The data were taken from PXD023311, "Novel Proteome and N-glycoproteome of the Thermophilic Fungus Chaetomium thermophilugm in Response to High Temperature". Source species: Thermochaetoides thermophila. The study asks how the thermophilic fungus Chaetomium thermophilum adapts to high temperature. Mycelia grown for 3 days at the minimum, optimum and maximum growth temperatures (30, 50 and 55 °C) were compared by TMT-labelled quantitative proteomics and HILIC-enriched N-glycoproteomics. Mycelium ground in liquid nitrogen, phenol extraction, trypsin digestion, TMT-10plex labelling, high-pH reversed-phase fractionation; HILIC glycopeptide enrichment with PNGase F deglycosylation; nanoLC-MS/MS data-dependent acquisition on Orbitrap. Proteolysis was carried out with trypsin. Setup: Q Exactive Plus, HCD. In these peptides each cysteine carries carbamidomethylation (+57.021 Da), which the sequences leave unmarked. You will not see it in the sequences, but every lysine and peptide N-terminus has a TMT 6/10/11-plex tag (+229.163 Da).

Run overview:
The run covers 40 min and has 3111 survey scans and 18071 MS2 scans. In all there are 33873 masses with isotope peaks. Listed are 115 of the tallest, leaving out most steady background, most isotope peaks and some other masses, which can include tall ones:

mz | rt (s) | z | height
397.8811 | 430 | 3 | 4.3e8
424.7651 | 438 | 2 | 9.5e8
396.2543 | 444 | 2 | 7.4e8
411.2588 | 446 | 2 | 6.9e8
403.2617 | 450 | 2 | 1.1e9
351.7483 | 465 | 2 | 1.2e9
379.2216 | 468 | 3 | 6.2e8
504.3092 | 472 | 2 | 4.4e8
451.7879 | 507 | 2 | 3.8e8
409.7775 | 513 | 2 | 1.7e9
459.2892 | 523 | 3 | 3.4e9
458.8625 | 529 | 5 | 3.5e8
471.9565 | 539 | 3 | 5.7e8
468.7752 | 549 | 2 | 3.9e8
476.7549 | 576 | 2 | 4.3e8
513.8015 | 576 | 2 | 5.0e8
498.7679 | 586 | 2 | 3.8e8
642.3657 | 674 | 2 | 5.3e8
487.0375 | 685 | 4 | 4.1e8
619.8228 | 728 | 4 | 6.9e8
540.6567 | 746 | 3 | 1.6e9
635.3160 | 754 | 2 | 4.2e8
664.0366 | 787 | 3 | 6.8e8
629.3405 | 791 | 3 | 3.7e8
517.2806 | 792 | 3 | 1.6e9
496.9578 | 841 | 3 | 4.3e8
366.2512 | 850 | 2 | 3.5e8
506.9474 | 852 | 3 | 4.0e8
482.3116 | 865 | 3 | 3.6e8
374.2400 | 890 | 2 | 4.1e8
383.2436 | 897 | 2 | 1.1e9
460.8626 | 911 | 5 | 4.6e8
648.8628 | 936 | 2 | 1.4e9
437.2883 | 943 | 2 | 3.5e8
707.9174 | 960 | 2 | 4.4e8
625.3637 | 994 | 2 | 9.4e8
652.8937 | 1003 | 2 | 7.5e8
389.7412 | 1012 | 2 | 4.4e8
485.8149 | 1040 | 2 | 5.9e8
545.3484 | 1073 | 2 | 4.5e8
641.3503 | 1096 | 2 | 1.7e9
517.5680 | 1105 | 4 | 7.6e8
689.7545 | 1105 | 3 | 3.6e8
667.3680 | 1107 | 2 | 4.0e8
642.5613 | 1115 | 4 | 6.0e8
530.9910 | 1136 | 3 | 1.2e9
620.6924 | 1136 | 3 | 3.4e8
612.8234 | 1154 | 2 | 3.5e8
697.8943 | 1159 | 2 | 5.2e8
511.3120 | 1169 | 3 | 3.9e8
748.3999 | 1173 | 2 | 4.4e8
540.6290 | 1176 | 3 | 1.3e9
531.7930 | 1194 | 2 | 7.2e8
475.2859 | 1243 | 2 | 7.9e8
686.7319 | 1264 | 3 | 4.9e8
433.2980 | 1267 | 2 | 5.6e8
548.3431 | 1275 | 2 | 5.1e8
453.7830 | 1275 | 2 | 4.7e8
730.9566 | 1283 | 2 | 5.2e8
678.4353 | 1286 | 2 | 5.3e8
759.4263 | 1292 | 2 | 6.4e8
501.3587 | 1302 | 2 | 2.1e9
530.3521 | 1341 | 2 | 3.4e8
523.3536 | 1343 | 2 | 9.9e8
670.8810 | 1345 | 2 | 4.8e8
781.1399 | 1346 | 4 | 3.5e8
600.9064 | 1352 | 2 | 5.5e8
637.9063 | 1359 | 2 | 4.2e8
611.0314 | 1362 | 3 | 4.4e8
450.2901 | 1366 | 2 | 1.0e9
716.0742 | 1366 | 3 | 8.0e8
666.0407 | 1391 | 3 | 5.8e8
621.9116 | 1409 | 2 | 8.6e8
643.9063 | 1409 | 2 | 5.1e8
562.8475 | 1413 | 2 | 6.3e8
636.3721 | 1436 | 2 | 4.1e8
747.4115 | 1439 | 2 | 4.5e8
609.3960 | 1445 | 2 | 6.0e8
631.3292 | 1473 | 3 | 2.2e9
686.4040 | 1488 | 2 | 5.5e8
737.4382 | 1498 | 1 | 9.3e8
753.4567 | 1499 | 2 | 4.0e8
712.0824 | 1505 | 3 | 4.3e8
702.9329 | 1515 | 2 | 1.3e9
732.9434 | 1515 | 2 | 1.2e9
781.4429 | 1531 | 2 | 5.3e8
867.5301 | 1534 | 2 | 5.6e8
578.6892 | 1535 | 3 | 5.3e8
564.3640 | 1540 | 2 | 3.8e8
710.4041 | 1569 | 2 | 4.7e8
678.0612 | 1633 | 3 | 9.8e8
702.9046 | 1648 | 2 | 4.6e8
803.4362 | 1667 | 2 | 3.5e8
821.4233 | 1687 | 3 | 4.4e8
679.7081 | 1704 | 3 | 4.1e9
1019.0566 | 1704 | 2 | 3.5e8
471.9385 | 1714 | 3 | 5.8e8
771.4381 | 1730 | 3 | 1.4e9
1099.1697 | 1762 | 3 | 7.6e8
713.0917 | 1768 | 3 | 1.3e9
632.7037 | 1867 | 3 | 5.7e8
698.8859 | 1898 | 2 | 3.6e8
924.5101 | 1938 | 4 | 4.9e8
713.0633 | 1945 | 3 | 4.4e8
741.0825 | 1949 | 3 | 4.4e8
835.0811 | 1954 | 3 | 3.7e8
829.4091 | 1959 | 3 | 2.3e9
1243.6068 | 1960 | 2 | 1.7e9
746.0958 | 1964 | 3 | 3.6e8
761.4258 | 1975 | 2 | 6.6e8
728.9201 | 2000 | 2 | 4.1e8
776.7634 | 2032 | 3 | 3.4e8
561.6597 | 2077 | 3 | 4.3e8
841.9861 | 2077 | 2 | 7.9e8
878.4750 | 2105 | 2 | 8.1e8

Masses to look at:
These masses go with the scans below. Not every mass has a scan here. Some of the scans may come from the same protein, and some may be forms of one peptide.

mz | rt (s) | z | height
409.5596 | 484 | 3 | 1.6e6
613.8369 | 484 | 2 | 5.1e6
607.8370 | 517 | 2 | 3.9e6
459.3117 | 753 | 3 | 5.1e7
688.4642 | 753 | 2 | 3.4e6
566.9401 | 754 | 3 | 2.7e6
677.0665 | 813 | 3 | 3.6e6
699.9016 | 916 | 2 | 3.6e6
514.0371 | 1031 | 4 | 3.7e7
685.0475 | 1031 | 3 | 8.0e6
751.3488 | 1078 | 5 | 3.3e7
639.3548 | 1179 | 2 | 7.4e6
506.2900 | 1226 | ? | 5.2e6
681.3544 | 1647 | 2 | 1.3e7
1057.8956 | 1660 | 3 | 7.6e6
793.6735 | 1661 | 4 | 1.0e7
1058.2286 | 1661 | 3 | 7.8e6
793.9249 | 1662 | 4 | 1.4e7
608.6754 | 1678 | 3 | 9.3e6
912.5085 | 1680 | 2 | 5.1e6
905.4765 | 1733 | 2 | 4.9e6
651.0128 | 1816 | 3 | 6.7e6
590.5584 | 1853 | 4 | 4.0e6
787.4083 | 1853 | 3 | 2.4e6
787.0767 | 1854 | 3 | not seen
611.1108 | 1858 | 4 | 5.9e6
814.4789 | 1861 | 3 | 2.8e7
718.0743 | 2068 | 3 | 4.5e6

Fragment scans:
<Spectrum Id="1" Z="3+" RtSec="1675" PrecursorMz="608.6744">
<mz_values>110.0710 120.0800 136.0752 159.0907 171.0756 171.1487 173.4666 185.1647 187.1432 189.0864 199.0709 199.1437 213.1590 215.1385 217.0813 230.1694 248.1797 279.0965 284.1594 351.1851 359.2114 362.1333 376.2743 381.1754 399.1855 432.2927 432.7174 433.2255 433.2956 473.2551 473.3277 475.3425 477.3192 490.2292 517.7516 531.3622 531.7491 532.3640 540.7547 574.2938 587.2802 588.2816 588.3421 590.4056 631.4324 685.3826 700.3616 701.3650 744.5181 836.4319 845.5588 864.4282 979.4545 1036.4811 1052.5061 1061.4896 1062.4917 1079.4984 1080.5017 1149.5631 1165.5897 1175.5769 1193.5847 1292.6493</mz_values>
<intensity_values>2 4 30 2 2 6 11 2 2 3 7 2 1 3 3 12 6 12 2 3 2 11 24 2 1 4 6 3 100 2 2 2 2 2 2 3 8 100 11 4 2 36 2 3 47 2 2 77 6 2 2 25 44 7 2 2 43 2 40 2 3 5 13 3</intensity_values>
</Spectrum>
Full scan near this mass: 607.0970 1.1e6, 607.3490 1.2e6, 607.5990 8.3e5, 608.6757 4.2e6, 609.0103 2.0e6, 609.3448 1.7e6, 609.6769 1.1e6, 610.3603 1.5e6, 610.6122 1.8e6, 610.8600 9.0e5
Labelled peaks:
376.27,y1 +K
433.30,y2 +G
532.36,y3 +V
631.43,y4 +V
744.52,y5 +L
845.56,y6 +T
359.21,b1 +E
473.26,b2 +N
588.28,b3 +D
701.37,b4 +L
864.43,b5 +Y
979.45,b6 +D
1080.50,b7 +T
1193.58,b8 +L
1292.65,b9 +V
1062.49,b7-H2O
1175.58,b8-H2O
836.43,a5
1052.51,a7
1165.59,a8
171.15,VV-CO internal
185.16,LV-CO internal
187.14,TL-CO internal
189.09,DT-CO internal
199.07,DT-H2O internal
199.14,VV internal
213.16,LV internal
215.14,TL internal
217.08,DT internal
279.10,YD internal
136.08,imm(Y)
230.17,cleaved tag
Assignment: ENDLYDTLVVGK (prob. 0.99)

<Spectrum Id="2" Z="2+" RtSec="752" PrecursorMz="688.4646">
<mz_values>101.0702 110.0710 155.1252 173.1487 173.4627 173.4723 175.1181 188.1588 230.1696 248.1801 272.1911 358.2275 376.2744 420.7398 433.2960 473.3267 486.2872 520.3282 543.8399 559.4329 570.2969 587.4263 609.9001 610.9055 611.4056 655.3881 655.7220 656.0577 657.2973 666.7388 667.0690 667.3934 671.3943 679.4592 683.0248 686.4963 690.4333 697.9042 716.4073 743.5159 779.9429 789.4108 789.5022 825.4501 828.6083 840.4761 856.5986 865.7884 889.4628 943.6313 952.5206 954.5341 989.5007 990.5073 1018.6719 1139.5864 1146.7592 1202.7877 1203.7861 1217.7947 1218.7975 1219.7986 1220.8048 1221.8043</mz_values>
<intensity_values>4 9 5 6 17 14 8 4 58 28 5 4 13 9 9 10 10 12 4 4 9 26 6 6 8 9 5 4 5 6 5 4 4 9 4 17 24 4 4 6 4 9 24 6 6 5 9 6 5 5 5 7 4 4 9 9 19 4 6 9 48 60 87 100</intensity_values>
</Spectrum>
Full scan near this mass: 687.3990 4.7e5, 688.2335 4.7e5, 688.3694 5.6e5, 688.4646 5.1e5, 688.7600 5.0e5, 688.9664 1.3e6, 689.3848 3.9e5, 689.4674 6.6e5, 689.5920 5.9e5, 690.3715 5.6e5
Labelled peaks:
376.27,y1 +K
433.30,y2 +G
520.33,y3 +S
690.43,y5 +GI
789.50,y6 +V
587.43,b1 +K
686.50,b2 +V
743.52,b3 +G
856.60,b4 +I
943.63,b5 +S
559.43,a1
828.61,a4
679.46,precursor-H2O^2+
230.17,cleaved tag
Assignment: KVGISGK (prob. 0.99)

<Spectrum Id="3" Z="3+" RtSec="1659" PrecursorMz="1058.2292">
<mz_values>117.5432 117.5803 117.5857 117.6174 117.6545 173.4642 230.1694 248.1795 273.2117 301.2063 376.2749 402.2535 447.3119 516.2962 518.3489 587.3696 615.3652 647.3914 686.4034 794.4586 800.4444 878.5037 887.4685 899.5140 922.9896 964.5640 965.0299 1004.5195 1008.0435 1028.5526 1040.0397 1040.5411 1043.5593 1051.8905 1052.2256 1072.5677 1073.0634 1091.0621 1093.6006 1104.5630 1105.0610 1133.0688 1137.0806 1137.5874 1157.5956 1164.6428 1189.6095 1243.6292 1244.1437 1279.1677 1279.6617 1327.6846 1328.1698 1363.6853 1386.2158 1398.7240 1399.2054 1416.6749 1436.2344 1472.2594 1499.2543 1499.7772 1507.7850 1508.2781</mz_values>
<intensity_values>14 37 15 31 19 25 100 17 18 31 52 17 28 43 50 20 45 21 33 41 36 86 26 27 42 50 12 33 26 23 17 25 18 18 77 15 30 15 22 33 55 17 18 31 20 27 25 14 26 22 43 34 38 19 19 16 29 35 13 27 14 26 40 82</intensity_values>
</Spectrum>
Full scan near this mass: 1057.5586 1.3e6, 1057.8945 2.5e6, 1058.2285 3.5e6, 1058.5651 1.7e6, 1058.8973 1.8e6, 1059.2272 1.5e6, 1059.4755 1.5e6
Labelled peaks:
376.27,y1 +K
447.31,y2 +A
518.35,y3 +A
647.39,y4 +E
794.46,y5 +F
964.56,y7 +GL
1093.60,y8 +E
1164.64,y9 +A
878.50,y12^2+ +KAY
1008.04,y15^2+ +SGD
1072.57,y16^2+ +E
1137.08,y17^2+ +E
1279.17,y20^2+ +ANV
1436.23,y23^2+ +TNV
301.21,b1 +A
402.25,b2 +T
516.30,b3 +N
615.37,b4 +V
686.40,b5 +A
800.44,b6 +N
899.51,b7 +V
1028.55,b8 +E
1157.60,b9 +E
1416.67,b12 +SGD
887.47,b13^2+ +K
922.99,b14^2+ +A
1004.52,b15^2+ +Y
1040.04,b16^2+ +A
1104.56,b17^2+ +E
1133.07,b18^2+ +G
1189.61,b19^2+ +L
273.21,a1
587.37,a4
1051.89,precursor-H2O^3+
1052.23,precursor-NH3^3+
230.17,cleaved tag
1040.54,b16^2+ 13C
1073.06,y16^2+ 13C
1105.06,b17^2+ 13C
1137.59,y17^2+ 13C
1279.66,y20^2+ 13C
Assignment: ATNVANVEESGDKAYAEGLFEAAK selected as M+1 (prob. 0.99)

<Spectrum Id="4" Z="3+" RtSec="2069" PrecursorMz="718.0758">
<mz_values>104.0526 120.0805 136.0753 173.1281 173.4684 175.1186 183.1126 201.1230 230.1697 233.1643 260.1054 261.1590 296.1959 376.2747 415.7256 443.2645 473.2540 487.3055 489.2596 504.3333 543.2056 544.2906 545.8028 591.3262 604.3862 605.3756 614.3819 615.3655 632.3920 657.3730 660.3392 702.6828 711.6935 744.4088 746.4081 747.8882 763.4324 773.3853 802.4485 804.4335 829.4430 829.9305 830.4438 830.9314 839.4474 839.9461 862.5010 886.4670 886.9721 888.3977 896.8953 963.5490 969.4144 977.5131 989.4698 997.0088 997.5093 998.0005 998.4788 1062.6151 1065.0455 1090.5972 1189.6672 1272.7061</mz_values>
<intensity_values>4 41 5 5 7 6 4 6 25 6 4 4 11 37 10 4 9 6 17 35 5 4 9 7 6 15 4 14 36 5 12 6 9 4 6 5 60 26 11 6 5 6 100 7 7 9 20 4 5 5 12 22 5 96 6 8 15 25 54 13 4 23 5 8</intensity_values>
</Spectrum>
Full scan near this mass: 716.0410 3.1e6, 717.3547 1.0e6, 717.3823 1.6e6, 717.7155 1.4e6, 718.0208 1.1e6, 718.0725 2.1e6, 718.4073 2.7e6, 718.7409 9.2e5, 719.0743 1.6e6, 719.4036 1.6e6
Labelled peaks:
376.27,y1 +K
504.33,y2 +Q
632.39,y3 +Q
763.43,y4 +M
862.50,y5 +V
963.55,y6 +T
1062.62,y7 +V
660.34,b4
830.44,b6 +GI
977.51,b7 +F
1090.60,b8 +I
1189.67,b9 +V
487.31,y2-NH3
614.38,y3-H2O
615.37,y3-NH3
746.41,y4-NH3
1272.71,b10-H2O
802.45,a6
173.13,SI-CO internal
183.11,SI-H2O internal
201.12,SI internal
233.16,IF-CO internal
260.11,MQ internal
261.16,IF internal
104.05,imm(M)
120.08,imm(F)
230.17,cleaved tag
Assignment: DSIDGIFIVTVMQQK (prob. 0.99)

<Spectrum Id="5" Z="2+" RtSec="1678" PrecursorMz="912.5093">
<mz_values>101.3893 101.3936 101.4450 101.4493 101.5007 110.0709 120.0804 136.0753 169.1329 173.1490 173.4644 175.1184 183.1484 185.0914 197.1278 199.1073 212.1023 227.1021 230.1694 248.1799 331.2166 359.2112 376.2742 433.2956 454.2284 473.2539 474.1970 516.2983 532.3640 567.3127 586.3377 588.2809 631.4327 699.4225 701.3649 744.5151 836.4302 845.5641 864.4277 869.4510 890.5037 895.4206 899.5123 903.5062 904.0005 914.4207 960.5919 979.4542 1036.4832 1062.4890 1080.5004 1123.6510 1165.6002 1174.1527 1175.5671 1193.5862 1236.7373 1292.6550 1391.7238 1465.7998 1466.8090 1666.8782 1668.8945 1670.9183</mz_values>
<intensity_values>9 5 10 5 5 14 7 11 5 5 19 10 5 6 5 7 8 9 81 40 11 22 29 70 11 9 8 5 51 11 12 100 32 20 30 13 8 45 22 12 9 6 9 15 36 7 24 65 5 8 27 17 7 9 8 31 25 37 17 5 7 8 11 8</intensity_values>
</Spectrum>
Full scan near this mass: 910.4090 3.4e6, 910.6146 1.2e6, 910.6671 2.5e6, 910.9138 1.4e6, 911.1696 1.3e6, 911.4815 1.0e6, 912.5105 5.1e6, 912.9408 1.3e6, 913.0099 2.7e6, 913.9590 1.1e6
Same neutral mass as scan 1, in a different charge state and at about the same time. Recurring here: that scan's b8, b9, y1, y2, y3, y4, y5 and y6.
Labelled peaks:
376.27,y1 +K
433.30,y2 +G
532.36,y3 +V
631.43,y4 +V
744.52,y5 +L
845.56,y6 +T
960.59,y7 +D
1123.65,y8 +Y
1236.74,y9 +L
1465.80,y11 +ND
359.21,b1 +E
473.25,b2 +N
588.28,b3 +D
701.36,b4 +L
864.43,b5 +Y
979.45,b6 +D
1080.50,b7 +T
1193.59,b8 +L
1292.66,b9 +V
1391.72,b10 +V
1062.49,b7-H2O
1175.57,b8-H2O
331.22,a1
836.43,a5
903.51,precursor-H2O^2+
904.00,precursor-NH3^2+
136.08,imm(Y)
230.17,cleaved tag
1466.81,y11 13C
Assignment: ENDLYDTLVVGK (prob. 0.99)

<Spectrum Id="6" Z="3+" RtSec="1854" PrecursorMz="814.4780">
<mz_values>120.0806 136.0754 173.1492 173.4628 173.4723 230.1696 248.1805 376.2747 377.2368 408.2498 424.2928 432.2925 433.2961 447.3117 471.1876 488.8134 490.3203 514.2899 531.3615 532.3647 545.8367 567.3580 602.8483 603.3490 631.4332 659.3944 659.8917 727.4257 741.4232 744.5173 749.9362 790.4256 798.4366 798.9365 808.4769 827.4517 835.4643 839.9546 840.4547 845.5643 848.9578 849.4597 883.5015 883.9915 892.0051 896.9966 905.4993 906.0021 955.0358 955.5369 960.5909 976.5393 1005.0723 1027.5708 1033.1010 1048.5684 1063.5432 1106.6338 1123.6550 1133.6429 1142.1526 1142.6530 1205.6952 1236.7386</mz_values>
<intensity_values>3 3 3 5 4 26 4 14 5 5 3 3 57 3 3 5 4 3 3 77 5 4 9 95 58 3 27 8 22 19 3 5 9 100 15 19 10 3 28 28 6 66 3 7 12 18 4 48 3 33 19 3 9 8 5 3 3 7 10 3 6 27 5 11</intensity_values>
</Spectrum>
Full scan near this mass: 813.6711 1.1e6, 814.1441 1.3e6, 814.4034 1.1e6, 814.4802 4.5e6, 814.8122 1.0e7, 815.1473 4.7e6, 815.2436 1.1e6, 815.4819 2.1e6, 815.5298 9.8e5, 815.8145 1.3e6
Compared with scan 5, the neutral mass is about 617.41 Da heavier. Shared peaks include that scan's y2, y3, y4, y5, y6, y7, y8 and y9. Shifted by that mass: that scan's b3 to 1205.70 (b6 here).
Labelled peaks:
376.27,y1 +K
433.30,y2 +G
532.36,y3 +V
631.43,y4 +V
744.52,y5 +L
845.56,y6 +T
960.59,y7 +D
1123.66,y8 +Y
1236.74,y9 +L
1033.10,y14^2+
377.24,b1 +F
490.32,b2 +L
424.29,b3^2+ +K
488.81,b4^2+ +E
545.84,b5^2+ +N
1205.70,b6 +D
603.35,b6^2+
659.89,b7^2+ +L
741.42,b8^2+ +Y
798.94,b9^2+ +D
849.46,b10^2+ +T
906.00,b11^2+ +L
955.54,b12^2+ +V
1005.07,b13^2+ +V
1106.63,y8-NH3
790.43,b9-NH3^2+
840.45,b10-H2O^2+
897.00,b11-H2O^2+
808.48,precursor-H2O^3+
120.08,imm(F)
136.08,imm(Y)
230.17,cleaved tag
Assignment: FLKENDLYDTLVVGK (prob. 0.99)

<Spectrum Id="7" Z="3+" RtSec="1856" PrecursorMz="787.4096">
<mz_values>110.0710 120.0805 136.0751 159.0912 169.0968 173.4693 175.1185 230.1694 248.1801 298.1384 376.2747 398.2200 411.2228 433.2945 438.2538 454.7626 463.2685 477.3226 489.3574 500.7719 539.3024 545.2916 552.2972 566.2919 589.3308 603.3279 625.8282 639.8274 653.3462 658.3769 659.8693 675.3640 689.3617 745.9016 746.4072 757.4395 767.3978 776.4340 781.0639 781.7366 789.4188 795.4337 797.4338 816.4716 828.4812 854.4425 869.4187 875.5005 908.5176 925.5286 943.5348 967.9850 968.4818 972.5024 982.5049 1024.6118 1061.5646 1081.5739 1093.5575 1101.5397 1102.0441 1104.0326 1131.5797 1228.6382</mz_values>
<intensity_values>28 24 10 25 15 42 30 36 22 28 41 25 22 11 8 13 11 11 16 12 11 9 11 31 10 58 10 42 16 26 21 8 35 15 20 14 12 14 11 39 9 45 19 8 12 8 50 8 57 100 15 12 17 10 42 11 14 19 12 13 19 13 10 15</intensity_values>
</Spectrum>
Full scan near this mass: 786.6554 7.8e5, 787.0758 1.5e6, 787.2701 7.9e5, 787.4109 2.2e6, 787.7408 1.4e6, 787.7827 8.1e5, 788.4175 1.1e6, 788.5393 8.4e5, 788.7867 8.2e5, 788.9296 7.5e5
Labelled peaks:
175.12,y1 +R
539.30,y4 +NIH
653.35,y5 +N
869.42,y7 +SE
982.50,y8 +L
1081.57,y9 +V
1228.64,y10 +F
972.50,y15^2+
500.77,b6^2+
1131.58,b7 +M
566.29,b7^2+
639.83,b8^2+ +F
689.36,b9^2+ +V
745.90,b10^2+ +L
789.42,b11^2+ +S
967.99,b14^2+ +ENN
398.22,b2-H2O
797.43,b5-NH3
781.06,precursor-H2O^3+
110.07,imm(H)
120.08,imm(F)
159.09,imm(W)
230.17,cleaved tag
746.41,b10^2+ 13C
968.48,b14^2+ 13C
Assignment: ADRELWMFVLSENNIHR selected as M+1 (prob. 0.99)

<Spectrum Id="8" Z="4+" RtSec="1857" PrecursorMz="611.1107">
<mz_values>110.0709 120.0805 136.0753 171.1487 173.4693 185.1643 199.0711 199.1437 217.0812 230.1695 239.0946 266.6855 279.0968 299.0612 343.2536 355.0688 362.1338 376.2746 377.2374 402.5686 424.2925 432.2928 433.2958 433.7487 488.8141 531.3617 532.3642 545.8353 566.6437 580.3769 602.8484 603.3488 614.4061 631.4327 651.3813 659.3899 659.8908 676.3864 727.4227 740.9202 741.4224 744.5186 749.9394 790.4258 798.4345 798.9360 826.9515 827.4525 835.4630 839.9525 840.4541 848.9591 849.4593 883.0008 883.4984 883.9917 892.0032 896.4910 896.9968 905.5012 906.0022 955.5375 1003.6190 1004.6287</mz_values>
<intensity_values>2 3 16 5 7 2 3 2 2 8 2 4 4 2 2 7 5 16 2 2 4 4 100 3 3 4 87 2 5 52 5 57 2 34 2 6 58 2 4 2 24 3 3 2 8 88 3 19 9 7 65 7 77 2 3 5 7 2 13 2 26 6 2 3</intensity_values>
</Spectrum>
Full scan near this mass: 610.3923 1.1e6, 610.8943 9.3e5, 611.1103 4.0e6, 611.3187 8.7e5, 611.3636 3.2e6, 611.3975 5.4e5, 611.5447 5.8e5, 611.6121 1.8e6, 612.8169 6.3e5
Same neutral mass as scan 6, at another charge and at about the same time. Shared peaks include that scan's b10^2+, b11^2+, b12^2+, y1, y2, y3, y4 and y5.
Labelled peaks:
376.27,y1 +K
433.30,y2 +G
532.36,y3 +V
266.69,y3^2+
631.43,y4 +V
744.52,y5 +L
676.39,y10^2+
377.24,b1 +F
424.29,b3^2+ +LK
488.81,b4^2+ +E
545.84,b5^2+ +N
603.35,b6^2+ +D
659.89,b7^2+ +L
741.42,b8^2+ +Y
798.94,b9^2+ +D
849.46,b10^2+ +T
906.00,b11^2+ +L
955.54,b12^2+ +V
614.41,y4-NH3
790.43,b9-NH3^2+
840.45,b10-H2O^2+
897.00,b11-H2O^2+
171.15,VV-CO internal
199.07,DT-H2O internal
199.14,VV internal
217.08,DT internal
279.10,YD internal
120.08,imm(F)
136.08,imm(Y)
230.17,cleaved tag
Assignment: FLKENDLYDTLVVGK (prob. 0.99)

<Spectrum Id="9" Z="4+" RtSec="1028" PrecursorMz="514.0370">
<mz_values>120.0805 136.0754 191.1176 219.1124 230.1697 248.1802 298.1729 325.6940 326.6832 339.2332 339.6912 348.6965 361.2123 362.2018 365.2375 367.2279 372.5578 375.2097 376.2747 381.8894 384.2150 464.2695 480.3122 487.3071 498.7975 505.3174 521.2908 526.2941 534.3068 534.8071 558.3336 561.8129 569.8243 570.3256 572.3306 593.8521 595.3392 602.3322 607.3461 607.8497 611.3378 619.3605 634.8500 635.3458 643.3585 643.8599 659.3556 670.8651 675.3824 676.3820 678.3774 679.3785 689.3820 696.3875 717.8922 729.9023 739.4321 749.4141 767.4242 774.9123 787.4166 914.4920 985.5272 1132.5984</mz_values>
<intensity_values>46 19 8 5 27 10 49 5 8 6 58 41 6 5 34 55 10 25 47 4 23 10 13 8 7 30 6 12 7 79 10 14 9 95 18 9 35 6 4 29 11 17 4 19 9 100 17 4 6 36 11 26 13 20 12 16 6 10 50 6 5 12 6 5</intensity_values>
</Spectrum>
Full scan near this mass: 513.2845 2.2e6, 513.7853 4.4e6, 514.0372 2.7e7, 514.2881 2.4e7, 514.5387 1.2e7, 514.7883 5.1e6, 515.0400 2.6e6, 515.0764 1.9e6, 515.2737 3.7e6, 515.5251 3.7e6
Labelled peaks:
376.27,y1 +K
505.32,y2 +E
619.36,y3 +N
676.38,y4 +G
787.42,y12^2+
367.23,b1 +H
480.31,b2 +I
689.38,b10^2+
717.89,b11^2+ +G
774.91,b12^2+ +N
487.31,y2-H2O
602.33,y3-NH3
659.36,y4-NH3
339.23,a1
120.08,imm(F)
230.17,cleaved tag
Assignment: HIVFTSVERGGNEK, carrying a sodium ion in place of a proton (+21.982 Da) at an undetermined site (prob. 0.40)

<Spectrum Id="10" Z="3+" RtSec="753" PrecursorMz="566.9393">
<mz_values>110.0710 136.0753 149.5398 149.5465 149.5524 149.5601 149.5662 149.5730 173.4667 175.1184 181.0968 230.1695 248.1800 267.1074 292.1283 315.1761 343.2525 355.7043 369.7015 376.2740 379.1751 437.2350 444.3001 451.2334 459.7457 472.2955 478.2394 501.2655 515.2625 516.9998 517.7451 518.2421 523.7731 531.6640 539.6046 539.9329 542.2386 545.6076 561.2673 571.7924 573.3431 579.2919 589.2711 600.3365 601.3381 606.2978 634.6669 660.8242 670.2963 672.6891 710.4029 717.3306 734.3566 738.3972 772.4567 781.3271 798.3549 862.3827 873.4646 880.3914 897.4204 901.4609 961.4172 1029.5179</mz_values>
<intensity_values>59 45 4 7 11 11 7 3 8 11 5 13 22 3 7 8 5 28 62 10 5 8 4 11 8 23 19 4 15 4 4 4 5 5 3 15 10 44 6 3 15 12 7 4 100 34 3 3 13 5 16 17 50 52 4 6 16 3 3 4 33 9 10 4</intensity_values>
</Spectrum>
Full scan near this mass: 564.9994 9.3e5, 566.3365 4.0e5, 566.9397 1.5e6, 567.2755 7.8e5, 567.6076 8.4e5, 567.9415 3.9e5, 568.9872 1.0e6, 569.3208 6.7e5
Labelled peaks:
175.12,y1 +R
379.18,y3 +GM(ox)
542.24,y4 +Y
670.30,y5 +Q
798.35,y6 +Q
961.42,y7 +Y
343.25,b1 +L
472.30,b2 +E
601.34,b3 +E
738.40,b4 +H
369.70,b4^2+
901.46,b5 +Y
451.23,b5^2+
1029.52,b6 +Q
515.26,b6^2+
579.29,b7^2+ +Q
660.82,b8^2+ +Y
315.18,y3-CH4SO
478.24,y4-CH4SO
606.30,y5-CH4SO
734.36,y6-CH4SO
781.33,y6-NH3
897.42,y7-CH4SO
444.30,a2
573.34,a3
710.40,a4
873.46,a5
545.61,precursor-CH4SO^3+
561.27,precursor-NH3^3+
267.11,EH internal
292.13,YQ internal
110.07,imm(H)
136.08,imm(Y)
230.17,cleaved tag
Assignment: LEEHYQQYGM(ox)R (prob. 0.99)

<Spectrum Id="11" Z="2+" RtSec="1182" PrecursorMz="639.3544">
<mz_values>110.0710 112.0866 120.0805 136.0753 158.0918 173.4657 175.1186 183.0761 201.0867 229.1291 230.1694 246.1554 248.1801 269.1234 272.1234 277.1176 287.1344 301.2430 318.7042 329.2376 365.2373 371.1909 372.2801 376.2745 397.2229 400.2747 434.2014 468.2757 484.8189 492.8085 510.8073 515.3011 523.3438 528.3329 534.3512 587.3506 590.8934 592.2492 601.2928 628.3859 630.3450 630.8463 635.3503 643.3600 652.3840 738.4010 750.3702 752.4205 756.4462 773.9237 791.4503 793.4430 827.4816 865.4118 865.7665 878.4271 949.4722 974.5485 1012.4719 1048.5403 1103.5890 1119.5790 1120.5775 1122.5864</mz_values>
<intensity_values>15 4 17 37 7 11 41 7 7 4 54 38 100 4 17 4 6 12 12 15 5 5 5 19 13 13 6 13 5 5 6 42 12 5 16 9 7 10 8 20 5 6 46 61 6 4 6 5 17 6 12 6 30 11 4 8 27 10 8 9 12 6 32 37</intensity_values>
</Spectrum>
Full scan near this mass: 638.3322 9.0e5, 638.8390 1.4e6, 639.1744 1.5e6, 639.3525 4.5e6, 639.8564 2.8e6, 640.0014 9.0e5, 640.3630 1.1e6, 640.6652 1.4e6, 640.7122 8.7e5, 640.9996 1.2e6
Labelled peaks:
175.12,y1 +R
635.35,y5
750.37,y6 +D
878.43,y7 +Q
949.47,y8 +A
329.24,b1 +V
400.27,b2 +A
528.33,b3 +Q
643.36,b4 +D
756.45,b5 +I
827.48,b6 +A
974.55,b7 +F
1103.59,b8 +E
158.09,y1-NH3
287.13,y2-NH3
434.20,y3-NH3
301.24,a1
372.28,a2
630.35,precursor-H2O^2+
630.85,precursor-NH3^2+
112.09,imm(R-NH3)
120.08,imm(F)
230.17,cleaved tag
Assignment: VAQDIAFER (prob. 0.99)

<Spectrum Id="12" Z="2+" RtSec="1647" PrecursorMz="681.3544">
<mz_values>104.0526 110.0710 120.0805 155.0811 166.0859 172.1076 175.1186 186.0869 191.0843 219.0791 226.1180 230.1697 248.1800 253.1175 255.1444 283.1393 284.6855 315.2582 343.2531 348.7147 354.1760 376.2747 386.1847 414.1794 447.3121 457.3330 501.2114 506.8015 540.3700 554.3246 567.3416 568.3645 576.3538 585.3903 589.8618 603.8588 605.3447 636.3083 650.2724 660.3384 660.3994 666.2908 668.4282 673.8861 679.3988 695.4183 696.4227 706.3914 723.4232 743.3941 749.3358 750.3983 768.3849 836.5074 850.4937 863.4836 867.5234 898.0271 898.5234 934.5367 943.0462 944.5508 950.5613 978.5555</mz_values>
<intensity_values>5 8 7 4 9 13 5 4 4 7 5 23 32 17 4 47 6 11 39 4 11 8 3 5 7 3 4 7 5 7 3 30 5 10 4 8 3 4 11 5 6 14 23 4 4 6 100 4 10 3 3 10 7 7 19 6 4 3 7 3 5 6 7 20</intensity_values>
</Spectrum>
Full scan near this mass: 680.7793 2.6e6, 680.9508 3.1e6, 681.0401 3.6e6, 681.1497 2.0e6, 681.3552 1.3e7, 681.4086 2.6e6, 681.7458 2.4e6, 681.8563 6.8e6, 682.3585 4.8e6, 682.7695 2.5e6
Labelled peaks:
166.09,y1 +F
253.12,y2 +S
666.29,y6
343.25,b1 +L
568.36,b3 +PQ
696.42,b4 +Q
850.49,b6 +PG
978.56,b7 +Q
679.40,b4-NH3
315.26,a1
540.37,a3
668.43,a4
950.56,a7
155.08,PG internal
186.09,GQ internal
191.08,MS-CO internal
219.08,MS internal
226.12,PQ internal
283.14,QPG internal
354.18,PQQ internal
414.18,PGQM internal
501.21,PGQMS internal
636.31,PQQPGQ internal
104.05,imm(M)
120.08,imm(F)
230.17,cleaved tag
Assignment: LPQQPGQMSF (prob. 0.99)

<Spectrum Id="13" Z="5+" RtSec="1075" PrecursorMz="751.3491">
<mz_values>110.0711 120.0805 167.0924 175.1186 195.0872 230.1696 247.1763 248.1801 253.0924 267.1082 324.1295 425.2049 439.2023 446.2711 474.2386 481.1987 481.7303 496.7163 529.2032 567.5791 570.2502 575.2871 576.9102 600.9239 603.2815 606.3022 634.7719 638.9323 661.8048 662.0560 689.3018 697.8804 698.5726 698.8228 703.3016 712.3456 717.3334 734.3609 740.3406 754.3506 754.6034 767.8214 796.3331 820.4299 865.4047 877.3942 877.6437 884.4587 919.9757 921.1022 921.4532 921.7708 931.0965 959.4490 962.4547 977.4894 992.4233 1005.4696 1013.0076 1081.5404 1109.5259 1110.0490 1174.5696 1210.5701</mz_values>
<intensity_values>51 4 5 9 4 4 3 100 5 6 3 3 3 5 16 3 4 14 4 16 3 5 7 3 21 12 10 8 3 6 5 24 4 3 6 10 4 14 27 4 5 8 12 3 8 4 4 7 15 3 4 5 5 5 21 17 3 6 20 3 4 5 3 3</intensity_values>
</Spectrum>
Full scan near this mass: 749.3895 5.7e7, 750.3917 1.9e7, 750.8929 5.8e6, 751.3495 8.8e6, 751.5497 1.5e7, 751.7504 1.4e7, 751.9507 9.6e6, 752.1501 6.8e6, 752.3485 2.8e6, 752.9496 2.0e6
Labelled peaks: nothing assigned
Assignment: no confident match

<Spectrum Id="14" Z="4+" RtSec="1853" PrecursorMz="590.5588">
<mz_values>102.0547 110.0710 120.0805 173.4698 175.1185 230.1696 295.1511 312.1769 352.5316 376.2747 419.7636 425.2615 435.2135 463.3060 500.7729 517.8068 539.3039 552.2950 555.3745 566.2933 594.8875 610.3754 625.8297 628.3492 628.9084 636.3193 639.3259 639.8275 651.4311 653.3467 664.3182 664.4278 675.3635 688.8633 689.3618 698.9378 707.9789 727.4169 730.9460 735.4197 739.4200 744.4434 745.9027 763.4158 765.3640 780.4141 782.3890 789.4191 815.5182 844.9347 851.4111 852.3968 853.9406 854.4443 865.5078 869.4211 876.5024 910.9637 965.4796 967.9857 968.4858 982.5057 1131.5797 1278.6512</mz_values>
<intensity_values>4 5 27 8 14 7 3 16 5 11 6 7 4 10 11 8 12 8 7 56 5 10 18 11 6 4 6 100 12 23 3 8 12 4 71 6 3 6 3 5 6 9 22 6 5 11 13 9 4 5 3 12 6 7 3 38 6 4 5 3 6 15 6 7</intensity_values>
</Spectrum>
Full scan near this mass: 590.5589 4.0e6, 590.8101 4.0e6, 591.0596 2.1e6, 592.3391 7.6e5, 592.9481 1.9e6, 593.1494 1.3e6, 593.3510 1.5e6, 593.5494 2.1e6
Labelled peaks:
175.12,y1 +R
312.18,y2 +H
425.26,y3 +I
539.30,y4 +N
653.35,y5 +N
782.39,y6 +E
869.42,y7 +S
435.21,y7^2+
982.51,y8 +L
500.77,b6^2+
1131.58,b7 +M
566.29,b7^2+
1278.65,b8 +F
639.83,b8^2+
689.36,b9^2+ +V
745.90,b10^2+ +L
789.42,b11^2+ +S
853.94,b12^2+ +E
910.96,b13^2+ +N
967.99,b14^2+ +N
295.15,y2-NH3
636.32,y5-NH3
765.36,y6-NH3
851.41,y7-H2O
852.40,y7-NH3
965.48,y8-NH3
780.41,b11-H2O^2+
844.93,b12-H2O^2+
102.05,imm(E)
110.07,imm(H)
120.08,imm(F)
230.17,cleaved tag
854.44,b12^2+ 13C
968.49,b14^2+ 13C
Assignment: ADRELWMFVLSENNIHR (prob. 0.99)

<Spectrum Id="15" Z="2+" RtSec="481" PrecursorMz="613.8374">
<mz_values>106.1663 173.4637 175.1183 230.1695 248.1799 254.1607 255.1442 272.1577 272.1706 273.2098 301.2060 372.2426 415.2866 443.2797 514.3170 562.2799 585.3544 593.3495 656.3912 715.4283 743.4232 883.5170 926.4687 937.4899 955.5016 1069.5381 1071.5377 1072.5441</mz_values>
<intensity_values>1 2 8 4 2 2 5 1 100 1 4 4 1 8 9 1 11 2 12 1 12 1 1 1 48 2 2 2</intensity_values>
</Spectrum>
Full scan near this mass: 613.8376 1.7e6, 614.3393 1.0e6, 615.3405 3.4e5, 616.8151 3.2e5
Labelled peaks:
175.12,y1 +R
272.17,y2 +P
926.47,y10
301.21,b1 +A
372.24,b2 +A
443.28,b3 +A
514.32,b4 +A
585.35,b5 +A
656.39,b6 +A
743.42,b7 +S
955.50,b9 +PD
254.16,y2-H2O
255.14,y2-NH3
937.49,b9-H2O
273.21,a1
415.29,a3
715.43,a7
230.17,cleaved tag
Assignment: AAAAAASPDPR (prob. 0.99)

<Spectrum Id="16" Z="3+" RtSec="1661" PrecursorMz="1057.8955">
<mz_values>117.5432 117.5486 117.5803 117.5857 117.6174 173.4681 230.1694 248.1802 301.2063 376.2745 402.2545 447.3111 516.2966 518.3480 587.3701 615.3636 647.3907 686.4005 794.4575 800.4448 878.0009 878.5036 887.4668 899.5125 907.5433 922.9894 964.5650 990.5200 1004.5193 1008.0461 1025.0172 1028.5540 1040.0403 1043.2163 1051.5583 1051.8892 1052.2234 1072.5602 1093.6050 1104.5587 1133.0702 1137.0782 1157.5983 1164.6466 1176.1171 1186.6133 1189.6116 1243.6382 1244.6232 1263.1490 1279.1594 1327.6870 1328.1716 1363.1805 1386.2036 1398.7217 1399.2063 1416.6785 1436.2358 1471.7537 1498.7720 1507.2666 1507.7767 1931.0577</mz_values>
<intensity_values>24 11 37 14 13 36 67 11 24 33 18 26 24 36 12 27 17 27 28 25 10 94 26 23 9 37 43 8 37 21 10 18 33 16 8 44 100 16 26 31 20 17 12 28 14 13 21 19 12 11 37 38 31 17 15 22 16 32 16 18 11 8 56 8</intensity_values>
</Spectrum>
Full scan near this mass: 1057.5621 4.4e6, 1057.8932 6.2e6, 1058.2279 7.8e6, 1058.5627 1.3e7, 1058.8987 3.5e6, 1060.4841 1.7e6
Labelled peaks:
376.27,y1 +K
447.31,y2 +A
518.35,y3 +A
647.39,y4 +E
794.46,y5 +F
907.54,y6 +L
964.57,y7 +G
1093.61,y8 +E
1164.65,y9 +A
878.50,y12^2+ +KAY
1008.05,y15^2+ +SGD
1072.56,y16^2+ +E
1137.08,y17^2+ +E
1186.61,y18^2+ +V
1243.64,y19^2+ +N
1279.16,y20^2+ +A
1436.24,y23^2+ +TNV
301.21,b1 +A
402.25,b2 +T
516.30,b3 +N
615.36,b4 +V
686.40,b5 +A
800.44,b6 +N
899.51,b7 +V
1028.55,b8 +E
1157.60,b9 +E
1244.62,b10 +S
1416.68,b12 +GD
887.47,b13^2+ +K
922.99,b14^2+ +A
1004.52,b15^2+ +Y
1040.04,b16^2+ +A
1104.56,b17^2+ +E
1133.07,b18^2+ +G
1189.61,b19^2+ +L
1263.15,b20^2+ +F
1363.18,b22^2+ +EA
587.37,a4
1051.89,precursor-H2O^3+
1052.22,precursor-NH3^3+
230.17,cleaved tag
Assignment: ATNVANVEESGDKAYAEGLFEAAK (prob. 0.99)

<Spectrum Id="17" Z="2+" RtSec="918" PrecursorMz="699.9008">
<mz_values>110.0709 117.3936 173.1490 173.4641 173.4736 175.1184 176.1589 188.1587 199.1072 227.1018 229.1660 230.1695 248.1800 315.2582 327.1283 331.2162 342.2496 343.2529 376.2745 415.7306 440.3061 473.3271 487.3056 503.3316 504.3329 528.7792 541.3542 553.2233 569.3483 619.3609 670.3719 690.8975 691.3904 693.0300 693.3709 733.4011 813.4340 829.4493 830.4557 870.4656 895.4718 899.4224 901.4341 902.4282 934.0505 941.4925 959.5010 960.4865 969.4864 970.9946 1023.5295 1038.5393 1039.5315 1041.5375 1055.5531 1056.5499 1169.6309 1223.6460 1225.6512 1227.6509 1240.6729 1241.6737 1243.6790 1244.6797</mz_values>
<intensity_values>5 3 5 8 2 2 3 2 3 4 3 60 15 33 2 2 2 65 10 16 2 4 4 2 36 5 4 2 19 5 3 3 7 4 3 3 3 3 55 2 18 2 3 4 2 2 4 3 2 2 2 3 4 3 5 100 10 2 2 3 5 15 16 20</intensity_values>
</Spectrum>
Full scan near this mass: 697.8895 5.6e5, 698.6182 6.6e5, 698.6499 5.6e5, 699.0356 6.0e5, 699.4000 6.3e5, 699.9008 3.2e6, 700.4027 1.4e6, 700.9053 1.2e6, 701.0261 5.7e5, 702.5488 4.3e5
Labelled peaks:
376.27,y1 +K
504.33,y2 +Q
619.36,y3 +D
733.40,y4 +N
830.46,y5 +P
415.73,y5^2+
959.50,y6 +E
1056.55,y7 +P
528.78,y7^2+
343.25,b1 +L
440.31,b2 +P
569.35,b3 +E
895.47,b6 +PND
1023.53,b7 +Q
487.31,y2-NH3
813.43,y5-NH3
941.49,y6-H2O
1038.54,y7-H2O
1039.53,y7-NH3
315.26,a1
541.35,a3
690.90,precursor-H2O^2+
691.39,precursor-NH3^2+
199.11,PE-CO internal
227.10,PE internal
327.13,PND internal
553.22,PEPND internal
230.17,cleaved tag
Assignment: LPEPNDQK (prob. 0.99)

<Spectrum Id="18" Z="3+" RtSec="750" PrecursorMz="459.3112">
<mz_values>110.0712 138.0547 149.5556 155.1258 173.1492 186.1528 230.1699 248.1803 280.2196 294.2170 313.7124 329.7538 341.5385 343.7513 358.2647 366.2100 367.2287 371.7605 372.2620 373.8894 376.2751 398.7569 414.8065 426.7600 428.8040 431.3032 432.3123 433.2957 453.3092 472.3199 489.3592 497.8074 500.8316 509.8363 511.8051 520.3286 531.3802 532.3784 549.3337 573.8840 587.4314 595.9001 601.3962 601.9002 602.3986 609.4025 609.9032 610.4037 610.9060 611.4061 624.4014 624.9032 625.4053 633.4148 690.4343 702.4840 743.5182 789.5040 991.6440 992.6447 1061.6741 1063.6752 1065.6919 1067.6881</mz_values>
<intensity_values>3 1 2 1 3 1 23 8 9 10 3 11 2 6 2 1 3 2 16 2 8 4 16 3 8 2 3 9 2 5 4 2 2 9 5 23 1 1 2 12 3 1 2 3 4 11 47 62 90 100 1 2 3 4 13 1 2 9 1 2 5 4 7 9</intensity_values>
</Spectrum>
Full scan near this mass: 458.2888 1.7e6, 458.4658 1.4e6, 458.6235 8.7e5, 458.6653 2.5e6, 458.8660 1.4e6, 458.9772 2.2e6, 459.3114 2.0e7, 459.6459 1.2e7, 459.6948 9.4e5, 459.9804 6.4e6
The same neutral mass as scan 2, in a different charge state and at about the same time. Recurring here: scan 2's b1, b3, y1, y2, y3, y5 and y6.
Labelled peaks:
376.28,y1 +K
433.30,y2 +G
520.33,y3 +S
633.41,y4 +I
690.43,y5 +G
789.50,y6 +V
587.43,b1 +K
294.22,b1^2+
343.75,b2^2+ +V
743.52,b3 +G
372.26,b3^2+
428.80,b4^2+ +I
472.32,b5^2+ +S
500.83,b6^2+ +G
358.26,y1-H2O
453.31,precursor-H2O^3+
230.17,cleaved tag
Assignment: KVGISGK (prob. 0.99)

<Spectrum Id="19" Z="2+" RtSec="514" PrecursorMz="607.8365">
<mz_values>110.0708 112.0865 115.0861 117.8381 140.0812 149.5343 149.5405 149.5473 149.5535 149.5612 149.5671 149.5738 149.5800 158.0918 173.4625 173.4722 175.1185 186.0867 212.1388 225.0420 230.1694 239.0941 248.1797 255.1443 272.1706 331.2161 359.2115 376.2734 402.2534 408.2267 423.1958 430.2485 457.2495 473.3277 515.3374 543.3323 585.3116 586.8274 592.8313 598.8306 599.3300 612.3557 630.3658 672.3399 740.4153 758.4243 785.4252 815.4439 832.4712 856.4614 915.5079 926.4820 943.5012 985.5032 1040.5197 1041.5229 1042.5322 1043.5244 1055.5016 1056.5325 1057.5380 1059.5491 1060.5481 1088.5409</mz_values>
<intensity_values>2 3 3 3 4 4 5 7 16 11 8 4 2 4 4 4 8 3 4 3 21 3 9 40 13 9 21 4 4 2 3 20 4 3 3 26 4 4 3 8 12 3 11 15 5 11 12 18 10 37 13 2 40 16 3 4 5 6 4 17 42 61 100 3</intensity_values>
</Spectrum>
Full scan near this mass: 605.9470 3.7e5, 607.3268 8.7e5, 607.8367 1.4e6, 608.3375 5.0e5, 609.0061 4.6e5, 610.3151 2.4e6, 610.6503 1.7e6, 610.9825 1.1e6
Labelled peaks:
175.12,y1 +R
272.17,y2 +P
457.25,y4 +GQ
585.31,y5 +Q
672.34,y6 +S
785.43,y7 +I
856.46,y8 +A
359.21,b1 +E
430.25,b2 +A
543.33,b3 +I
630.37,b4 +S
758.42,b5 +Q
815.44,b6 +G
943.50,b7 +Q
158.09,y1-NH3
255.14,y2-NH3
612.36,b4-H2O
740.42,b5-H2O
926.48,b7-NH3
331.22,a1
402.25,a2
515.34,a3
915.51,a7
598.83,precursor-H2O^2+
186.09,QG internal
112.09,imm(R-NH3)
230.17,cleaved tag
Assignment: EAISQGQPR (prob. 0.99)

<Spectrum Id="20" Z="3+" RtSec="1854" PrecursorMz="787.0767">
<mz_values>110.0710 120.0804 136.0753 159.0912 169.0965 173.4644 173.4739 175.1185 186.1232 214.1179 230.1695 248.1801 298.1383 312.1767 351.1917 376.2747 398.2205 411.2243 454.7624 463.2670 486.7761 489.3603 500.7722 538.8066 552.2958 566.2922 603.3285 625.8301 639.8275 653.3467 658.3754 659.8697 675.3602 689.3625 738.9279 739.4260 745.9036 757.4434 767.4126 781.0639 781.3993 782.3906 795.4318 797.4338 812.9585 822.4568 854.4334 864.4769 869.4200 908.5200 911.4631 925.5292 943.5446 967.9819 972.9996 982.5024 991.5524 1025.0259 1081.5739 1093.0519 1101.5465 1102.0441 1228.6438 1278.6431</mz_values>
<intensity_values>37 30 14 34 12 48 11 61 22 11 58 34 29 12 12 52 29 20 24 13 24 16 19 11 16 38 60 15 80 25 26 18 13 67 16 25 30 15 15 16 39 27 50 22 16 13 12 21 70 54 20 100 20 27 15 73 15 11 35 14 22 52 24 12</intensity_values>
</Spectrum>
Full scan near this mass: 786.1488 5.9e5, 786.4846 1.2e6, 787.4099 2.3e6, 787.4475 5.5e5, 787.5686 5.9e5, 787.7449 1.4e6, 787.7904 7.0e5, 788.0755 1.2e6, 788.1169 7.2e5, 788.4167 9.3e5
The same neutral mass as scan 14, at another charge and at about the same time. Shared peaks include scan 14's b10^2+, b14^2+, y1, y2, y5, y6, y7 and y8.
Labelled peaks:
175.12,y1 +R
312.18,y2 +H
653.35,y5 +NNI
782.39,y6 +E
869.42,y7 +S
982.50,y8 +L
1081.57,y9 +V
1228.64,y10 +F
351.19,b4^2+
500.77,b6^2+ +LW
566.29,b7^2+ +M
1278.64,b8 +F
639.83,b8^2+
689.36,b9^2+ +V
745.90,b10^2+ +L
967.98,b14^2+
1093.05,b16^2+ +IH
398.22,b2-H2O
797.43,b5-NH3
781.40,precursor-NH3^3+
110.07,imm(H)
120.08,imm(F)
159.09,imm(W)
230.17,cleaved tag
Assignment: ADRELWMFVLSENNIHR (prob. 0.99)

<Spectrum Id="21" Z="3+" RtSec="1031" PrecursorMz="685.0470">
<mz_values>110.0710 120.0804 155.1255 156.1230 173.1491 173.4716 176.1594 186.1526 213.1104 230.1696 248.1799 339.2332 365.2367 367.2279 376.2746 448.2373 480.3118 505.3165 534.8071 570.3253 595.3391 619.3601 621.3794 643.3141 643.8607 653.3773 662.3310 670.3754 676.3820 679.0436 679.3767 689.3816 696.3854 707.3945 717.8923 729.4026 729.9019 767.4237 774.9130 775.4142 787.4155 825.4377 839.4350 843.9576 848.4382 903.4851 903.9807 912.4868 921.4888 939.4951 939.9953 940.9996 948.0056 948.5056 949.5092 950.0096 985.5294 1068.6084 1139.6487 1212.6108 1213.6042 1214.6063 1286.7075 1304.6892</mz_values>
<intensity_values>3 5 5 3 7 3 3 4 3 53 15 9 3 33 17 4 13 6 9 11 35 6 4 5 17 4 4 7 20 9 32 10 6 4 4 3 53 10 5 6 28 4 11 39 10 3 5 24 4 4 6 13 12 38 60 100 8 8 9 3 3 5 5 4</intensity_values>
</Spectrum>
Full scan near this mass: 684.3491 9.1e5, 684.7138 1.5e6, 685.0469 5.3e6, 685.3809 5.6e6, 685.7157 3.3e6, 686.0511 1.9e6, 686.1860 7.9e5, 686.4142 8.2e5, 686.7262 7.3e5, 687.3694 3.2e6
Labelled peaks:
376.27,y1 +K
505.32,y2 +E
619.36,y3 +N
676.38,y4 +G
787.42,y12^2+
843.96,y13^2+ +I
367.23,b1 +H
480.31,b2 +I
689.38,b10^2+
717.89,b11^2+ +G
774.91,b12^2+ +N
839.44,b13^2+ +E
339.23,a1
679.04,precursor-H2O^3+
679.38,precursor-NH3^3+
110.07,imm(H)
120.08,imm(F)
230.17,cleaved tag
775.41,b12^2+ 13C
Assignment: HIVFTSVERGGNEK with a sodium ion in place of a proton (+21.982 Da); the site is not settled (prob. 0.35)

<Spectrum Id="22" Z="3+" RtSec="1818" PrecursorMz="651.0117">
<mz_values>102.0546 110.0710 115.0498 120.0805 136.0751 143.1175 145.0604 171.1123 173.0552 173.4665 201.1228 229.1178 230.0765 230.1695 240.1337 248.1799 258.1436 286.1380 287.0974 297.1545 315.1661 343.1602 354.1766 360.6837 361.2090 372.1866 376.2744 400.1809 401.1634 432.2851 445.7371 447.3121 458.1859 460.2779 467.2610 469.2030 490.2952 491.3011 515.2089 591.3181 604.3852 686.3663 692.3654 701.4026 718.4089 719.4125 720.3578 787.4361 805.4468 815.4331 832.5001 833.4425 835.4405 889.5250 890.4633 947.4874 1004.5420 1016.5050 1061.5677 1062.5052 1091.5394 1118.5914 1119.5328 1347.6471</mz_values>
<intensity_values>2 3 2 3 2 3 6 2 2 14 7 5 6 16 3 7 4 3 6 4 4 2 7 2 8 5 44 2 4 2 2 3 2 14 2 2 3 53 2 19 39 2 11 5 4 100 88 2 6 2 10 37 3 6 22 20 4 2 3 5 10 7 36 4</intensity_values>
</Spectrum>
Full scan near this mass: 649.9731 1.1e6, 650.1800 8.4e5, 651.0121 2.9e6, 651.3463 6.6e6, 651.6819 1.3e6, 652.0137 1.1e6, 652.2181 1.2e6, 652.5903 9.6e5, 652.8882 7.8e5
Labelled peaks: nothing assigned
Assignment: none found

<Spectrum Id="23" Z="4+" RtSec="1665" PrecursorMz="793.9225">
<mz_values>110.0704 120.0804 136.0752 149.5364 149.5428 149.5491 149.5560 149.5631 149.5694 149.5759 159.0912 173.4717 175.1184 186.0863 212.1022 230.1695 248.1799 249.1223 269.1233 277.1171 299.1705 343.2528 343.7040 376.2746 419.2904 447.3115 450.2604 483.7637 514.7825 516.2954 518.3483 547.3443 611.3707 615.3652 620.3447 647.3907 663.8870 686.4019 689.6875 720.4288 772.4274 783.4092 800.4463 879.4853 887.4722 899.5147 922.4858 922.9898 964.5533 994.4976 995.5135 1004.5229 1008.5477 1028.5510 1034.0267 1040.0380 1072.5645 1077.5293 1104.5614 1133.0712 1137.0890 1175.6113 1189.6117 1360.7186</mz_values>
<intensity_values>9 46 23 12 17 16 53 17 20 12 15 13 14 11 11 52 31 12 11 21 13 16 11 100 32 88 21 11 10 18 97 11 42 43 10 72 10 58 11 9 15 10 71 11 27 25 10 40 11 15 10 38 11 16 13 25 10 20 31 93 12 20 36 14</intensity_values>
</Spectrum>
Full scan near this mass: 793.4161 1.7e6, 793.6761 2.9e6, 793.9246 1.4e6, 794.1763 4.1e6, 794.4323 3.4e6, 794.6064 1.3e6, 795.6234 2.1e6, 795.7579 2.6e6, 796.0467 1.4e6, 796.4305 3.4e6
Labelled peaks:
376.27,y1 +K
447.31,y2 +A
518.35,y3 +A
647.39,y4 +E
1072.56,y16^2+
1137.09,y17^2+ +E
516.30,b3 +ATN
615.37,b4 +V
686.40,b5 +A
800.45,b6 +N
899.51,b7 +V
1028.55,b8 +E
887.47,b13^2+
922.99,b14^2+ +A
1004.52,b15^2+ +Y
1040.04,b16^2+ +A
1104.56,b17^2+ +E
1133.07,b18^2+ +G
1189.61,b19^2+ +L
995.51,b15-H2O^2+
186.09,AN internal
249.12,FE-CO internal
277.12,FE internal
120.08,imm(F)
136.08,imm(Y)
230.17,cleaved tag
Assignment: ATNVANVEESGDKAYAEGLFEAAK selected as M+1 (prob. 0.99)

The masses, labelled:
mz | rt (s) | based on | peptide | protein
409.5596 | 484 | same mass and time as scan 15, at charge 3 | AAAAAASPDPR | THO complex subunit 2 (G0S891)
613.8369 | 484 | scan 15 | AAAAAASPDPR | THO complex subunit 2 (G0S891)
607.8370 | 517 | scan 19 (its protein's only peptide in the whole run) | EAISQGQPR | Serine palmitoyltransferase 2-like protein (G0S6K1) (rests on one peptide)
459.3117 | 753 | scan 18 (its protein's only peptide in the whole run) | KVGISGK | 60S ribosomal protein L43-like protein (G0S6B0) (rests on one peptide)
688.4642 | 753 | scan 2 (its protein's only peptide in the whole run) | KVGISGK | 60S ribosomal protein L43-like protein (G0S6B0) (rests on one peptide)
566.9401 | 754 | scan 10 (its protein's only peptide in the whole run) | LEEHYQQYGM(ox)R | Cleavage and polyadenylation specificity factor subunit 5 (G0S693) (rests on one peptide)
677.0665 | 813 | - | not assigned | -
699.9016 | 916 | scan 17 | LPEPNDQK | THO complex subunit 2 (G0S891)
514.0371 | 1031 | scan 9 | HIVFTSVERGGNEK with a sodium ion in place of a proton (+21.982 Da); the site is not settled (only a guess) | NmrA-like domain-containing protein (G0S363), if the peptide is right
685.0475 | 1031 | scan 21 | HIVFTSVERGGNEK, carrying a sodium ion in place of a proton (+21.982 Da) at an undetermined site (only a guess) | NmrA-like domain-containing protein (G0S363), if the peptide is right
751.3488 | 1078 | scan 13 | not assigned | -
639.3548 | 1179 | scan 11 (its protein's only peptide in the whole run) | VAQDIAFER | non-specific serine/threonine protein kinase (G0SFI5) (rests on one peptide)
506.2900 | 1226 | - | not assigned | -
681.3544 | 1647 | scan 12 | LPQQPGQMSF | Clathrin heavy chain (G0SHQ1)
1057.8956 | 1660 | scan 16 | ATNVANVEESGDKAYAEGLFEAAK | Clathrin heavy chain (G0SHQ1)
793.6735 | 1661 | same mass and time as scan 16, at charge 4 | ATNVANVEESGDKAYAEGLFEAAK | Clathrin heavy chain (G0SHQ1)
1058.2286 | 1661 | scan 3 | ATNVANVEESGDKAYAEGLFEAAK selected as M+1 | Clathrin heavy chain (G0SHQ1)
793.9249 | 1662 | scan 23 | ATNVANVEESGDKAYAEGLFEAAK selected as M+1 | Clathrin heavy chain (G0SHQ1)
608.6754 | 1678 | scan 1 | ENDLYDTLVVGK | Clathrin heavy chain (G0SHQ1)
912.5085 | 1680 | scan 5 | ENDLYDTLVVGK | Clathrin heavy chain (G0SHQ1)
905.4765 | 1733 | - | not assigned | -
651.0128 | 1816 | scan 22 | not assigned | -
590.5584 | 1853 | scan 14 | ADRELWMFVLSENNIHR | Clathrin heavy chain (G0SHQ1)
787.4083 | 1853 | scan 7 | ADRELWMFVLSENNIHR selected as M+1 | Clathrin heavy chain (G0SHQ1)
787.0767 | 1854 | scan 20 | ADRELWMFVLSENNIHR | Clathrin heavy chain (G0SHQ1)
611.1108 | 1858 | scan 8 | FLKENDLYDTLVVGK | Clathrin heavy chain (G0SHQ1)
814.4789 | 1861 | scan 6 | FLKENDLYDTLVVGK | Clathrin heavy chain (G0SHQ1)
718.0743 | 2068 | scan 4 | DSIDGIFIVTVMQQK | NmrA-like domain-containing protein (G0S363)

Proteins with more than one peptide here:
- Scans 1, 3, 5, 6, 7, 8, 12, 14, 16, 20 and 23: 5 peptides of Clathrin heavy chain (CTHT_0072960, G0SHQ1, Chaetomium thermophilum). These scans cover residues 407-416, 901-915, 959-975 and 1200-1223 of its 1682 residues.
- Scans 15 and 17: 2 peptides of THO complex subunit 2 (CTHT_0037990, G0S891, Chaetomium thermophilum). These scans cover residues 606-613 and 2239-2249 of its 2651 residues.